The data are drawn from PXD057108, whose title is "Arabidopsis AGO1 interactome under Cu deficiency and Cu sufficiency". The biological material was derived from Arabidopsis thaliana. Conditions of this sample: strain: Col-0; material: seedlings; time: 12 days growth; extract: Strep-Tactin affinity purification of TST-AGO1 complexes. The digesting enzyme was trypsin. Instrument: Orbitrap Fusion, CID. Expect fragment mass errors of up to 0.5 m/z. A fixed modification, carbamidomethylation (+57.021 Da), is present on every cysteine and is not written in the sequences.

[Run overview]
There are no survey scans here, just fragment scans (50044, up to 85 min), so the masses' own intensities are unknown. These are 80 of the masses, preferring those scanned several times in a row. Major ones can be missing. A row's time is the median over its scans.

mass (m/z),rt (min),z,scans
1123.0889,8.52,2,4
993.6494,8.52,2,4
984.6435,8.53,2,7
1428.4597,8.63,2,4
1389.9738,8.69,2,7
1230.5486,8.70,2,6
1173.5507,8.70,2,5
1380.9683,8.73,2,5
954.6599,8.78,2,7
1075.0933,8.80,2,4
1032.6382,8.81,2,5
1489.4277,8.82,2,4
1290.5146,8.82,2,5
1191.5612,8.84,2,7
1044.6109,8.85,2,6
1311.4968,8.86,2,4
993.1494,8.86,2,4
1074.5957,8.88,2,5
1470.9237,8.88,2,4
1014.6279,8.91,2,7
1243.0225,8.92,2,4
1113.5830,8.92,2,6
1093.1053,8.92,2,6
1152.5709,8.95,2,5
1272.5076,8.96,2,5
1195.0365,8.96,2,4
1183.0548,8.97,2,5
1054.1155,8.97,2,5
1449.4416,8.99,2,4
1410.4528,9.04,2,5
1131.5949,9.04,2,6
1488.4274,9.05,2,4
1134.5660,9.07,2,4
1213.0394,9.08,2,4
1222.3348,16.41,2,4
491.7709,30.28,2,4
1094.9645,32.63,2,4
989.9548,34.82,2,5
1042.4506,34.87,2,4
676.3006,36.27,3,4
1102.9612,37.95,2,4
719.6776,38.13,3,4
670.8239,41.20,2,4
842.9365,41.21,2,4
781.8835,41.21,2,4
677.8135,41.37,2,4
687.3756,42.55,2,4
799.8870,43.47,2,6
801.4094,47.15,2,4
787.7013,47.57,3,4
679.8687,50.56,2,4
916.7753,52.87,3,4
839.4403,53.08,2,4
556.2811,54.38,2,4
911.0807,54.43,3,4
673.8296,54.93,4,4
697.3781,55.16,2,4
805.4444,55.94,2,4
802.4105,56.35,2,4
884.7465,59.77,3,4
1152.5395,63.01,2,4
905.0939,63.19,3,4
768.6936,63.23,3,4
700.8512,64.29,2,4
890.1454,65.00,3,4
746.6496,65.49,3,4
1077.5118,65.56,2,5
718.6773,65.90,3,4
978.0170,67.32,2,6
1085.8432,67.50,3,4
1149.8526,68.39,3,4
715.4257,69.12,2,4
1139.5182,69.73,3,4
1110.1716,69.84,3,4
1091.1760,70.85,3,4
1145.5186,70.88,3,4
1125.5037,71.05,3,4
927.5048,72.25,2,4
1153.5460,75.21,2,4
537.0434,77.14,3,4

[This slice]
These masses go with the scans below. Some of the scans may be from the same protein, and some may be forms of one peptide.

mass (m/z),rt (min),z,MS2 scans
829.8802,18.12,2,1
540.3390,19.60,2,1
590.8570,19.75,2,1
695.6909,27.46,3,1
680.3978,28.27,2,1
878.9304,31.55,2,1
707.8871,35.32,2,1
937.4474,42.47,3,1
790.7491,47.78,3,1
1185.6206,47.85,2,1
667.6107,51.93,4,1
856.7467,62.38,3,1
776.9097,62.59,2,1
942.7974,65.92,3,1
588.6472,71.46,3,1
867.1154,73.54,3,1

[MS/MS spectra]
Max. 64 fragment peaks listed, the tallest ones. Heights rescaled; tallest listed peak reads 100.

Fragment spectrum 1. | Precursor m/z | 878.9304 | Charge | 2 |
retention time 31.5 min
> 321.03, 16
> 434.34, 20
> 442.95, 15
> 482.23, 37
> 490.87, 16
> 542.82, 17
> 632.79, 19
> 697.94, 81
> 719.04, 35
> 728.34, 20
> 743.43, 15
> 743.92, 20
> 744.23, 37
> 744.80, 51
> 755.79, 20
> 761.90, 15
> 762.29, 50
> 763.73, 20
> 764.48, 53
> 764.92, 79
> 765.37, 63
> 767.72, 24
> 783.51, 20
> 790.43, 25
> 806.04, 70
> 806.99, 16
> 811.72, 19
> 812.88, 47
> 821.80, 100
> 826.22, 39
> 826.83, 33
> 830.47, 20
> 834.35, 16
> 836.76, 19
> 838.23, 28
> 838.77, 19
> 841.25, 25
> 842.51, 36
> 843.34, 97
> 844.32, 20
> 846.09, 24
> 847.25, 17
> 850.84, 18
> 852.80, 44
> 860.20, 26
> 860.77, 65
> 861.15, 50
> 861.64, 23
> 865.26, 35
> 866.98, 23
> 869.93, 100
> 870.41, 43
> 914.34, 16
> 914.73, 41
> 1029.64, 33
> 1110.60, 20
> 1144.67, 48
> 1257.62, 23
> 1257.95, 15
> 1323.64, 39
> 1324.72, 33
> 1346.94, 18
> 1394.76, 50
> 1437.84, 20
Matched peaks: 321.03: y3 +SSK, 434.34: y4 +I, 914.73: y8, 1029.64: y9 +D, 1144.67: y10 +D, 1257.62: y11 +L, 1394.76: y12 +H, 697.94: y12^2+, 761.90: y13^2+ +K, 728.34: b6, 843.34: b7 +D, 490.87: b8^2+ +H, 1323.64: b11 +EVD, 719.04: b12^2+ +I, 806.04: b14^2+ +SS, 869.93: parent-H2O^2+, 844.32: b7 iso1, 1324.72: b11 iso1
Matches:
* SFKHLDDHEVDISSK - 0.99
Protein: DnaJ protein ERDJ3B (ERDJ3B, Q9LZK5)

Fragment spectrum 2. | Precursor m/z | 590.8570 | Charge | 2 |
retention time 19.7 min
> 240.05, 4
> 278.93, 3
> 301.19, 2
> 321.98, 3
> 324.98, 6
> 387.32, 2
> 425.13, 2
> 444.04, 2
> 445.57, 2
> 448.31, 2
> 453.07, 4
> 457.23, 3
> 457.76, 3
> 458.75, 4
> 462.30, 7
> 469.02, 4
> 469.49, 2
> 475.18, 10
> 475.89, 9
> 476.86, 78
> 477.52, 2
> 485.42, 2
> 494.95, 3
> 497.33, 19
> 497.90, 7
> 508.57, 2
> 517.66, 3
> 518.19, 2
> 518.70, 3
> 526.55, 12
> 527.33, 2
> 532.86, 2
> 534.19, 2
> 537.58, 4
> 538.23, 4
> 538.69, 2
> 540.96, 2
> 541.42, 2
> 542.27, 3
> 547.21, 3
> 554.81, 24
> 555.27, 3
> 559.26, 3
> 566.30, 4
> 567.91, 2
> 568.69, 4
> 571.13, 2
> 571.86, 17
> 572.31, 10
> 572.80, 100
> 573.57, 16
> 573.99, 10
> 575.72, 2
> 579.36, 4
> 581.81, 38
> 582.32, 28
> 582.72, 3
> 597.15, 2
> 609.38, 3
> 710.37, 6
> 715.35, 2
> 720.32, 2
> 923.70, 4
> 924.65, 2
Matched peaks: 301.19: y3 +PGK, 710.37: y7, 526.55: y10^2+ +KNV, 240.05: b2-H2O, 566.30: b5-H2O, 581.81: parent-H2O^2+
Matches:
* EKNVIKPAPGK - 0.98
Protein: DnaJ protein ERDJ3B (ERDJ3B, Q9LZK5)

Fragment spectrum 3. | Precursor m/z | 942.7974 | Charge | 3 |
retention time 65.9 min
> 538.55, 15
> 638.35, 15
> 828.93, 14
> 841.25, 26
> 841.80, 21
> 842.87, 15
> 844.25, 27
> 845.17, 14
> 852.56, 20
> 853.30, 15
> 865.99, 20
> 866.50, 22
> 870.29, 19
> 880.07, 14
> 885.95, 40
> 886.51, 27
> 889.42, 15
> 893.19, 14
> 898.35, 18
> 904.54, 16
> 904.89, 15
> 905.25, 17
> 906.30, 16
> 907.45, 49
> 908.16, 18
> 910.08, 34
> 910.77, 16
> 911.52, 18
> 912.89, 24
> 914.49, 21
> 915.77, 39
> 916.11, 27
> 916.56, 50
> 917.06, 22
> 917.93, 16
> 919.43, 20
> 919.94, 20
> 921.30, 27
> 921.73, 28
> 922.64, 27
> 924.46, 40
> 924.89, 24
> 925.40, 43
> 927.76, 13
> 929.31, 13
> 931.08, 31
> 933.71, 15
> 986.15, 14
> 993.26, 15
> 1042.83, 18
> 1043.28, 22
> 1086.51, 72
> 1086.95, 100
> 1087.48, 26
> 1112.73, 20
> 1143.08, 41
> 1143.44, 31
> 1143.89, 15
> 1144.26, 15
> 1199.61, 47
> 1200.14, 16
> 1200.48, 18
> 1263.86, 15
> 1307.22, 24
Matched peaks: 924.46: y6, 986.15: y16^2+, 1043.28: y17^2+ +N, 1086.95: y18^2+ +S, 1143.08: y19^2+ +I, 1199.61: y20^2+ +L, 1263.86: y21^2+ +Q, 1307.22: y22^2+ +S, 910.08: y23^3+ +N, 638.35: b6-NH3
Matches:
* VNSQLISNACTDALSAEKYYYFIR - 0.90
Protein: Pyrophosphate--fructose 6-phosphate 1-phosphotransferase subunit alpha 1 (PFP-ALPHA1, Q9SYP2)

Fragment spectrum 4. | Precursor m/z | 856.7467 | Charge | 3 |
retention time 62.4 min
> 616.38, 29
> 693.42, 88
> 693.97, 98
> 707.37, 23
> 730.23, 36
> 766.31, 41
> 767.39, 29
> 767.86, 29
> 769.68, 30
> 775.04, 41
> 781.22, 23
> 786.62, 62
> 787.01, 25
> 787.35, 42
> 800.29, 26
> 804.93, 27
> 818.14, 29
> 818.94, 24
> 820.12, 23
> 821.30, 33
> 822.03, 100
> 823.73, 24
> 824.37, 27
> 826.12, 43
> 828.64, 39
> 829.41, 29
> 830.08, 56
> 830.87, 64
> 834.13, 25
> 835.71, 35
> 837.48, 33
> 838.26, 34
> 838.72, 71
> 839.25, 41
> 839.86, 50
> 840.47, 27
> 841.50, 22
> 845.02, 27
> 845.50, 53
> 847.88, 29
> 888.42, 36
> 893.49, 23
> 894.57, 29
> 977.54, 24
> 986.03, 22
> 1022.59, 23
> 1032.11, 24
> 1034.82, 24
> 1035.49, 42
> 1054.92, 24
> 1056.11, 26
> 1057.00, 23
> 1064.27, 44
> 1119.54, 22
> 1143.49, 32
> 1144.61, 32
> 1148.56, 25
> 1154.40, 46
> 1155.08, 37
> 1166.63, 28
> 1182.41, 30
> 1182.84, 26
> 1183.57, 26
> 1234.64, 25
Matched peaks: 730.23: y8, 893.49: y9 +Y, 616.38: y12^2+ +PLQ, 693.42: y14^2+ +PG, 828.64: y16^2+ +RN, 1154.40: y21^2+, 1182.41: b9, 838.26: b14^2+
Matches:
* FLMEDLYRNPGPLQYDGPGADAK as its M+1 isotope - 0.10
* FLMEDLYRN(deam)PGPLQYDGPGADAK - 0.05
* FLMEDLYR(cit)NPGPLQYDGPGADAK - 0.05
Protein: Pyrophosphate--fructose 6-phosphate 1-phosphotransferase subunit alpha 1 (PFP-ALPHA1, Q9SYP2), if the peptide is right

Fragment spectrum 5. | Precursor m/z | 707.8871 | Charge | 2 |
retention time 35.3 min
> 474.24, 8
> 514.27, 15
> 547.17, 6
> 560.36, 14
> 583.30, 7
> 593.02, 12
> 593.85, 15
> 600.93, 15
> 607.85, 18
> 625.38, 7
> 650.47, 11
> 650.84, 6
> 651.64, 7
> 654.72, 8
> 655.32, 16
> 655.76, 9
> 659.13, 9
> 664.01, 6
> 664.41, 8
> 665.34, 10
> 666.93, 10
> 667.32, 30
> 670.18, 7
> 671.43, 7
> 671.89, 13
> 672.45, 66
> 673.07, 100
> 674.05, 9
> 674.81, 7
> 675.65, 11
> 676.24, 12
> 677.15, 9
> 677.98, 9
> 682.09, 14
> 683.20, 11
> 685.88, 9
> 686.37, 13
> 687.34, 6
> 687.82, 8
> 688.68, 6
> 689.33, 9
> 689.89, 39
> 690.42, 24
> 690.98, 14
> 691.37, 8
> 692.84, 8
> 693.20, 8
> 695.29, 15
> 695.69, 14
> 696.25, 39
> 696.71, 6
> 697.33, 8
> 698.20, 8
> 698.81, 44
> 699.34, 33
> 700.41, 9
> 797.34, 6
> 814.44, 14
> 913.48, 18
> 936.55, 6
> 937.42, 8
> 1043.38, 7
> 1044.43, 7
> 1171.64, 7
Matched peaks: 514.27: y4, 814.44: y7 +NGE, 913.48: y8 +V, 607.85: y11^2+ +TSL, 664.41: y12^2+ +L, 1171.64: b11, 625.38: y5-H2O, 797.34: y7-NH3, 583.30: b6-H2O, 474.24: a5, 698.81: parent-H2O^2+
Matches:
* SLTSLVNGERNPK - 0.99
Protein: Small ribosomal subunit protein mS78 (rPPR3a) (At1g55890, Q9LG23)

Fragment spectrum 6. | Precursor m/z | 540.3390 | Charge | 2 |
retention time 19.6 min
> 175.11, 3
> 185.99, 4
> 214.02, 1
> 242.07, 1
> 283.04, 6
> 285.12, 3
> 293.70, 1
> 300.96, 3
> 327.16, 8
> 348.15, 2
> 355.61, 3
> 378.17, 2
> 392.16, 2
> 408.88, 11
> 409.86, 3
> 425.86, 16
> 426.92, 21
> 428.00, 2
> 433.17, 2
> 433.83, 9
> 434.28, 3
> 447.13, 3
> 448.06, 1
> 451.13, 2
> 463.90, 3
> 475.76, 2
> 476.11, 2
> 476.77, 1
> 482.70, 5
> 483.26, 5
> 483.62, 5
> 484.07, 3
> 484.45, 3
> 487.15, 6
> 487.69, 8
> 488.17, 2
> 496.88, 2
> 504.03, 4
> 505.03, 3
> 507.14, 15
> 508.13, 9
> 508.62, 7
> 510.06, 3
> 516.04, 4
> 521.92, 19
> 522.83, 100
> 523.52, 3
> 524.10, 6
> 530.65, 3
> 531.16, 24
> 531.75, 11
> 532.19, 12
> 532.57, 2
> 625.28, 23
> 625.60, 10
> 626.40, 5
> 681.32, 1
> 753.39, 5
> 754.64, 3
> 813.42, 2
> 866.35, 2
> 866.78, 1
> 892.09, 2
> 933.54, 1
Matched peaks: 175.11: y1 +R, 625.28: y6, 753.39: y7 +K, 433.83: y8^2+ +I, 483.26: y9^2+ +V, 327.16: b3 +NVI, 285.12: y2-H2O, 185.99: a2, 531.16: parent-H2O^2+
Matches:
* NVIKPAPGKR - 0.98
Protein: DnaJ protein ERDJ3B (ERDJ3B, Q9LZK5)

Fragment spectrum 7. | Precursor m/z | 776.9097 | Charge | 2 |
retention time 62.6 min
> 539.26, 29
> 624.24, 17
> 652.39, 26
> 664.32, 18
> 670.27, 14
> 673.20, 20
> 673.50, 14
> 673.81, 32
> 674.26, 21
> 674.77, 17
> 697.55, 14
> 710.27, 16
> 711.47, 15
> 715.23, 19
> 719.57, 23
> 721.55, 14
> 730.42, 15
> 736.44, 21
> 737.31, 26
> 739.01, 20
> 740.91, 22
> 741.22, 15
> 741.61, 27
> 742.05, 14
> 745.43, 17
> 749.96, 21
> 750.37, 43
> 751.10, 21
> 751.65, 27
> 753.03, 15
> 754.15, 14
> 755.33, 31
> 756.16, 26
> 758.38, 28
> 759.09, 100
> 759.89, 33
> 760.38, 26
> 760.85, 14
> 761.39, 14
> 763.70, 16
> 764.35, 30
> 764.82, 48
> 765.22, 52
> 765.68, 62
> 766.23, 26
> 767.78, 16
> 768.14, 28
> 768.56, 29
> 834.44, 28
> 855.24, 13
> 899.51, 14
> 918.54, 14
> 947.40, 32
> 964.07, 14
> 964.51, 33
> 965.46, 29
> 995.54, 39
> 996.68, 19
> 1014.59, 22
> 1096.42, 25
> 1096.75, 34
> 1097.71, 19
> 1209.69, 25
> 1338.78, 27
Matched peaks: 539.26: y4, 652.39: y5 +L, 765.68: y6 +I, 995.54: y8 +DD, 1096.75: y9 +T, 1209.69: y10 +I, 1338.78: y11 +E, 673.50: b6, 1014.59: b9 +DIL, 768.14: parent-H2O^2+, 1097.71: y9 iso1
Matches:
* TLEITDDILQTYK - 0.75
* TLEITDEVLQTYK - 0.05
Protein: Pyrophosphate--fructose 6-phosphate 1-phosphotransferase subunit alpha 1 (PFP-ALPHA1, Q9SYP2), if the peptide is right

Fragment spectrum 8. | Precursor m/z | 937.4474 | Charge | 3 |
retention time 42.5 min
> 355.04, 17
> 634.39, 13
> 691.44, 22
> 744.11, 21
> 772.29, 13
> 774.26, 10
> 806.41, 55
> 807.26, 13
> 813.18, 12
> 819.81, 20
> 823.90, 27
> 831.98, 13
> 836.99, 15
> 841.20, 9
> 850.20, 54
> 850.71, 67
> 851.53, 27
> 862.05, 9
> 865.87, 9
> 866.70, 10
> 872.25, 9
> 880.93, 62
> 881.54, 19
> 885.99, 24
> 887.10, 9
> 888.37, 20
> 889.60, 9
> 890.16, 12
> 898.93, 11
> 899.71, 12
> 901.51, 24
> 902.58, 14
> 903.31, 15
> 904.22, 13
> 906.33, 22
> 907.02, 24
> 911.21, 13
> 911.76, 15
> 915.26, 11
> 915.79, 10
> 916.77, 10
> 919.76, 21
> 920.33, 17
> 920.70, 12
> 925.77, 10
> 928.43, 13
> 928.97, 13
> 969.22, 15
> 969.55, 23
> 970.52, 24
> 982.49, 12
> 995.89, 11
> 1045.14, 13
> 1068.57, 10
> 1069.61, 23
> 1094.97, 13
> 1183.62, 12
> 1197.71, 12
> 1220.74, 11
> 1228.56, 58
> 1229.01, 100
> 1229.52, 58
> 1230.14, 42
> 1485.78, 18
Matched peaks: 772.29: y7, 901.51: y8 +E, 1485.78: y14, 928.43: y17^2+ +EKL, 1229.01: y23^2+, 906.33: b18^2+, 1068.57: b21^2+ +VEP, 1183.62: b23^2+ +TE, 982.49: y9-H2O, 902.58: y8 iso1
Matches:
* TPGVPGDETTEKLPDESGVEPTENSPK - 0.80
Protein: SIT4 phosphatase-associated family protein (At1g30470, F4I6B2), if the peptide is right

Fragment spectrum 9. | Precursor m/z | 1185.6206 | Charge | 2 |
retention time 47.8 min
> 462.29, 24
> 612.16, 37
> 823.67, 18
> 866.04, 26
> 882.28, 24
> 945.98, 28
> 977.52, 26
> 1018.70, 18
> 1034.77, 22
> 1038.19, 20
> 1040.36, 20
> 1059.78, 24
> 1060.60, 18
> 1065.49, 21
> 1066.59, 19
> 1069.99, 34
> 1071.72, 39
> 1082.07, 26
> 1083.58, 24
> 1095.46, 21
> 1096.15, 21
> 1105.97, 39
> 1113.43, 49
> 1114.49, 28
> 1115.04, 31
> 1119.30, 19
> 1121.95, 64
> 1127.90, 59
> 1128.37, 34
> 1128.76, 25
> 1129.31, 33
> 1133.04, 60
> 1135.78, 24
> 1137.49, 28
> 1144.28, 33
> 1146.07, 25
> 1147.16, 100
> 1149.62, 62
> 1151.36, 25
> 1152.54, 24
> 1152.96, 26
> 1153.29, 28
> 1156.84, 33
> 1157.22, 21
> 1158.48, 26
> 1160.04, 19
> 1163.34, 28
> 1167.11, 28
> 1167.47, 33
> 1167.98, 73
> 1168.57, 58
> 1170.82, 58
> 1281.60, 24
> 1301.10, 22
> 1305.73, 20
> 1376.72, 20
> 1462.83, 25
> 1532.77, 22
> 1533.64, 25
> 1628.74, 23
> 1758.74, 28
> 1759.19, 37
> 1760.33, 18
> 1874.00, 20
Matched peaks: 612.16: y5, 1065.49: y9, 1305.73: b11, 1532.77: b13 +LN, 823.67: b14^2+ +L, 1759.19: b15 +I, 1628.74: b14-NH3, 1533.64: b13 iso1, 1760.33: b15 iso1
Matches:
* VNGYSEIEREKLNLINSTYK - 0.90
Protein: ATP synthase subunit b, chloroplastic (atpF, P56759)

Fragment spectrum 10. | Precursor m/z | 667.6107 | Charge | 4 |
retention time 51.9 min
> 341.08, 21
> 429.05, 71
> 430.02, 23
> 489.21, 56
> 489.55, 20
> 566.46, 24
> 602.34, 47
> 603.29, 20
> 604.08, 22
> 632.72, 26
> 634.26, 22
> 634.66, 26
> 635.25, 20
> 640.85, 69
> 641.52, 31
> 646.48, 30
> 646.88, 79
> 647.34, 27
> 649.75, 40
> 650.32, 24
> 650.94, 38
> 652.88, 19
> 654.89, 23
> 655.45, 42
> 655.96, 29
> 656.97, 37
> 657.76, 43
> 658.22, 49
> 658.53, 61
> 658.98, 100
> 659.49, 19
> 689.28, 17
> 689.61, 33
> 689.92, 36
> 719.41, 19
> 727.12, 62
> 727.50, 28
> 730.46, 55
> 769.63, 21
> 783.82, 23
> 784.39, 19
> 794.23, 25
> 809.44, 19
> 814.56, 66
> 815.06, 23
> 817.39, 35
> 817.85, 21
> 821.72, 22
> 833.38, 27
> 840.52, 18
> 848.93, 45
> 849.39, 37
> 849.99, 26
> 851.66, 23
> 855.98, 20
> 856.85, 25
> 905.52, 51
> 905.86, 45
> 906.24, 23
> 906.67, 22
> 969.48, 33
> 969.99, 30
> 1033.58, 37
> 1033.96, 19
Matched peaks: 489.21: y4, 602.34: y5 +L, 730.46: y6 +Q, 341.08: b3 +ILN, 848.93: b15^2+, 905.52: b16^2+ +I, 969.48: b17^2+ +Q, 646.88: b17^3+, 1033.58: b18^2+ +Q, 689.61: b18^3+, 603.29: y5 iso1
Matches:
* ILNTIRNSEELREGAIQQLENAR - 0.90
Protein: ATP synthase subunit b, chloroplastic (atpF, P56759)

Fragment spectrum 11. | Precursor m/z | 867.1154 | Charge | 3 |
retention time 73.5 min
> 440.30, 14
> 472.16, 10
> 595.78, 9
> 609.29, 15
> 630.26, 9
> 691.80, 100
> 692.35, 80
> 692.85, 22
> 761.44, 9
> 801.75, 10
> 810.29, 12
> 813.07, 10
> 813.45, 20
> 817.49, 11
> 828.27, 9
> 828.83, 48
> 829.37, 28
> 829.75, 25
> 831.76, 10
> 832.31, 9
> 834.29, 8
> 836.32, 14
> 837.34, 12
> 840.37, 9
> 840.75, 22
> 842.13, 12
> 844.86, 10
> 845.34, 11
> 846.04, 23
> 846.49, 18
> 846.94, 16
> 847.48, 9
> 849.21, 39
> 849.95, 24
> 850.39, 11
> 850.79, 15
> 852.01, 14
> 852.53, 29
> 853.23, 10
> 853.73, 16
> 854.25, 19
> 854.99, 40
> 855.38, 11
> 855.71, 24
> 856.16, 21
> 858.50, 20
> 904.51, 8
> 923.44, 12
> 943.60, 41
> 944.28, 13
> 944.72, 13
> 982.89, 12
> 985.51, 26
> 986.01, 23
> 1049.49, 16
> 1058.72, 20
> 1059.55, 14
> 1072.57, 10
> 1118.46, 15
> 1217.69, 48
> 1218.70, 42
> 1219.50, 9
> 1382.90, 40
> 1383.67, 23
Matched peaks: 846.49: y8, 943.60: y9 +P, 1058.72: y10 +D, 1382.90: y13 +PNL, 691.80: y13^2+, 1217.69: b10, 828.83: b14^2+, 852.53: b7-H2O, 1059.55: y10 iso1, 1218.70: b10 iso1
Matches:
* WKPTDLETFVPNLDPDGVDLLSK - 0.60
Protein: Cyclin-dependent kinase A-1 (CDKA-1, P24100), if the peptide is right

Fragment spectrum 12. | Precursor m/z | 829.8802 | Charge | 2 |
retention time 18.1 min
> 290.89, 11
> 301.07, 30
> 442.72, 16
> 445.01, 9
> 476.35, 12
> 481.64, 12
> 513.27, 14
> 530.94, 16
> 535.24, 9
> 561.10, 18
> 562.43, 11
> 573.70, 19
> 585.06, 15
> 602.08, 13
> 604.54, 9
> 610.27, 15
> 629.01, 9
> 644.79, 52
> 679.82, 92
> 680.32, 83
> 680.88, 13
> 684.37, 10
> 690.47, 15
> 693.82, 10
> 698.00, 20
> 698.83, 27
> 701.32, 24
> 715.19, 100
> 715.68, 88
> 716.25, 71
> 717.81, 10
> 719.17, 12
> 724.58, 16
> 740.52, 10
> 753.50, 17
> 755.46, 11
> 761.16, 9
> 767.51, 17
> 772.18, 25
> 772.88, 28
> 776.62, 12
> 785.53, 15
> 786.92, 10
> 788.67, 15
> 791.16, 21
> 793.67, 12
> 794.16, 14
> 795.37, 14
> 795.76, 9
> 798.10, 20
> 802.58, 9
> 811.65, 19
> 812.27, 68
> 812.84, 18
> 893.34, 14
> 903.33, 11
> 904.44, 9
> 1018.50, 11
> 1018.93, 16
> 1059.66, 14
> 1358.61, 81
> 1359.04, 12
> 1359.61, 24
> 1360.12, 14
Matched peaks: 476.35: y4, 719.17: y6 +NE, 1018.50: y9 +NQG, 1358.61: y12 +PDK, 679.82: y12^2+, 301.07: b2 +YH, 513.27: b4 +PD, 755.46: b6 +KN, 701.32: y6-H2O
Matches:
* YHPDKNQGNEEATR - 0.99
Protein: DnaJ protein ERDJ3B (ERDJ3B, Q9LZK5)

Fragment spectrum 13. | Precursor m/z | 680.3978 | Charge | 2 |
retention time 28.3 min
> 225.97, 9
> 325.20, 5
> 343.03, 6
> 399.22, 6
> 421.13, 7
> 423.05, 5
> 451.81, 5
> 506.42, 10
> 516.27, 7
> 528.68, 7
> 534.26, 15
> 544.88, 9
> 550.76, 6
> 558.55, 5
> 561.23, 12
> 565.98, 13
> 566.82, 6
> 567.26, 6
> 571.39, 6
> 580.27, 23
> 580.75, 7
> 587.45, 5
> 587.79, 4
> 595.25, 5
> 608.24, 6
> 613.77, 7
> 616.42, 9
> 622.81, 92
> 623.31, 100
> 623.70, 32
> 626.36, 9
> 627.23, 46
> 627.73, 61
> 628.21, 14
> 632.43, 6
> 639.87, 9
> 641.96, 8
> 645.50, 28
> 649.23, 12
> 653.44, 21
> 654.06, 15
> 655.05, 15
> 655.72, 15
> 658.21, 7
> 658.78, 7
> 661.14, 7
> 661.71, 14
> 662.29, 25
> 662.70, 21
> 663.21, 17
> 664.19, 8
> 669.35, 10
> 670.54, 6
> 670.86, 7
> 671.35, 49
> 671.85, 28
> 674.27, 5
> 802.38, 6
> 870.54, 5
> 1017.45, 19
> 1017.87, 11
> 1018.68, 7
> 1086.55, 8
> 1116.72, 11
Matched peaks: 1017.45: y9, 1116.72: y10 +V, 623.31: y11^2+ +K, 225.97: b2-H2O, 325.20: b3-H2O, 669.35: b6-H2O, 671.35: parent-H2O^2+
Matches:
* DKVTNETIALKK - 0.90
Protein: Cyclin-dependent kinase A-1 (CDKA-1, P24100)

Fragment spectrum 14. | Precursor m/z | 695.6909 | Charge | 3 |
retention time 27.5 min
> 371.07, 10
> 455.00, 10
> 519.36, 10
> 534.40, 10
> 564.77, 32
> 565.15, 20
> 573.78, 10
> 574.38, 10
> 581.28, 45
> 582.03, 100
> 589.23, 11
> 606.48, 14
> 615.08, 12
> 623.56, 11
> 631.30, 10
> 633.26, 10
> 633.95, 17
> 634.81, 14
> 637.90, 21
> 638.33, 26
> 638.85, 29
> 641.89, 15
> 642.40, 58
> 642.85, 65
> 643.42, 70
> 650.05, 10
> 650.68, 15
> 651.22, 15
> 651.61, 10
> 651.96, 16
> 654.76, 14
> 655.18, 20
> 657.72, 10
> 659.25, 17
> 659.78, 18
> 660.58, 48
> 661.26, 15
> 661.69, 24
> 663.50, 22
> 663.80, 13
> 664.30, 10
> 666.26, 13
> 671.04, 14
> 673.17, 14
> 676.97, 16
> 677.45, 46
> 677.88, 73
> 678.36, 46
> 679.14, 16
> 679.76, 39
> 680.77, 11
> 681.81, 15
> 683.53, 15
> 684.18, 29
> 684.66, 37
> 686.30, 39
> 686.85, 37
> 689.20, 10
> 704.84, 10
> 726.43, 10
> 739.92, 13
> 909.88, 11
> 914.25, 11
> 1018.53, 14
Matched peaks: 1018.53: y9, 573.78: y10^2+ +K, 631.30: y11^2+ +D, 679.76: y12^2+ +P, 589.23: b5, 726.43: b6 +H, 655.18: b11^2+, 683.53: b12^2+ +G, 582.03: b10-H2O^2+
Matches:
* LALKYHPDKNQGNEEATR as its M+1 isotope - 0.70
Protein: DnaJ protein ERDJ3B (ERDJ3B, Q9LZK5), if the peptide is right

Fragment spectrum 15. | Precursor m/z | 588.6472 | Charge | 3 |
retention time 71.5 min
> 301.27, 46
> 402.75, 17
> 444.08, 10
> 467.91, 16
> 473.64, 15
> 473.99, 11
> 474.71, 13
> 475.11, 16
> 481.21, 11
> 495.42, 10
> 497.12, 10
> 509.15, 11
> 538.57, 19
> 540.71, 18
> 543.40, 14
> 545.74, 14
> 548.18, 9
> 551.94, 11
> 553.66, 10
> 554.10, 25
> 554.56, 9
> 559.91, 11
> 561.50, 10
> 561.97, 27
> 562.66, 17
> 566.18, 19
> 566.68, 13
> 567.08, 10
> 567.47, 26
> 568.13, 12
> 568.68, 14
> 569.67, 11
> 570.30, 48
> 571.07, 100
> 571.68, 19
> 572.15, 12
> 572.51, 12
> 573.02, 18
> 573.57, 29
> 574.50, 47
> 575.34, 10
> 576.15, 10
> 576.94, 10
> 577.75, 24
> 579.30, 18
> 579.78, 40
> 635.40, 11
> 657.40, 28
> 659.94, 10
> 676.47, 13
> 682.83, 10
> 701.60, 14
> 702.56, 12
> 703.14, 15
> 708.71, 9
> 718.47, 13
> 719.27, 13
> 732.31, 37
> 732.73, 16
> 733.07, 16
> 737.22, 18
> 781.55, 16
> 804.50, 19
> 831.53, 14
Matched peaks: none made
Matches: unknown

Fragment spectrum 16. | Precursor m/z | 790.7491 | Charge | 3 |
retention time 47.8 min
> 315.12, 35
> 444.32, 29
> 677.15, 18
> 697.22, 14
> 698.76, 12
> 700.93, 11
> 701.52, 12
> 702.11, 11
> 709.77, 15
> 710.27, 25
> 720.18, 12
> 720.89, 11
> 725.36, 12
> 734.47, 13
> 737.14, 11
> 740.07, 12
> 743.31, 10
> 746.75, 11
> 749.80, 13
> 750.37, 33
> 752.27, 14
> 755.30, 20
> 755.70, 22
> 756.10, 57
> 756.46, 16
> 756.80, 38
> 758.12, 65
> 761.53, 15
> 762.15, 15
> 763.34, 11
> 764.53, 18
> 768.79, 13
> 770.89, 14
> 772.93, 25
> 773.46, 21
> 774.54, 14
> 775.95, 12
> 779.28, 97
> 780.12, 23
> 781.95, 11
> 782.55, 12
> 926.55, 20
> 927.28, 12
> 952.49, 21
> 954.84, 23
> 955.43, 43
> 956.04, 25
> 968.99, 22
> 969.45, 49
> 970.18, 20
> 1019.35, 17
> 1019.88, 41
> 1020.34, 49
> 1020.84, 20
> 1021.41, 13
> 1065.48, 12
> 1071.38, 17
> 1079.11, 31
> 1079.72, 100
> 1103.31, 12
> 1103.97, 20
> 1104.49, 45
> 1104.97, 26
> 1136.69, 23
Matched peaks: 725.36: y6, 952.49: y8 +NL, 1065.48: y9 +L, 740.07: y12^2+ +REK, 969.45: y16^2+, 1079.11: y18^2+ +GY, 709.77: b12^2+, 700.93: y17^3+ or b12-H2O^2+, 758.12: y19^3+ or b13-H2O^2+
Matches:
* VNGYSEIEREKLNLINSTYK - 0.90
Protein: ATP synthase subunit b, chloroplastic (atpF, P56759)

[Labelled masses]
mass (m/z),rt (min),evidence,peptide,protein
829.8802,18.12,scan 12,YHPDKNQGNEEATR,ERDJ3B
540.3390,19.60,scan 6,NVIKPAPGKR,ERDJ3B
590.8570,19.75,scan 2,EKNVIKPAPGK,ERDJ3B
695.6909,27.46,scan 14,LALKYHPDKNQGNEEATR as its M+1 isotope (uncertain),"ERDJ3B, if the peptide is right"
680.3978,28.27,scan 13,DKVTNETIALKK,CDKA-1
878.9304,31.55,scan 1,SFKHLDDHEVDISSK,ERDJ3B
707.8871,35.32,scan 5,SLTSLVNGERNPK,At1g55890
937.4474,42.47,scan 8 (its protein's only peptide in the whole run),TPGVPGDETTEKLPDESGVEPTENSPK (uncertain),"SIT4 phosphatase-associated family protein (F4I6B2), if the peptide is right (rests on one peptide)"
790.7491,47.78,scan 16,VNGYSEIEREKLNLINSTYK,atpF
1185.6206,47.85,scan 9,VNGYSEIEREKLNLINSTYK,atpF
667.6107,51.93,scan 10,ILNTIRNSEELREGAIQQLENAR,atpF
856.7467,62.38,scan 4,FLMEDLYRNPGPLQYDGPGADAK as its M+1 isotope (only a guess),"PFP-ALPHA1, if the peptide is right"
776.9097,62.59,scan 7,TLEITDDILQTYK (uncertain),"PFP-ALPHA1, if the peptide is right"
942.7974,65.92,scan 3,VNSQLISNACTDALSAEKYYYFIR,PFP-ALPHA1
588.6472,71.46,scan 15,unknown,-
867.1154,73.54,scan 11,WKPTDLETFVPNLDPDGVDLLSK (uncertain),"CDKA-1, if the peptide is right"

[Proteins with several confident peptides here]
- Scans 1, 2, 6 and 12: 4 peptides of DnaJ protein ERDJ3B (ERDJ3B, Q9LZK5). These scans cover residues 53-66, 160-171 and 280-294 of its 346 residues. Scan 14 may belong here too.
- Scans 9, 10 and 16: 2 peptides of ATP synthase subunit b, chloroplastic (atpF, P56759). These scans cover residues 60-82 and 97-116 of its 184 residues.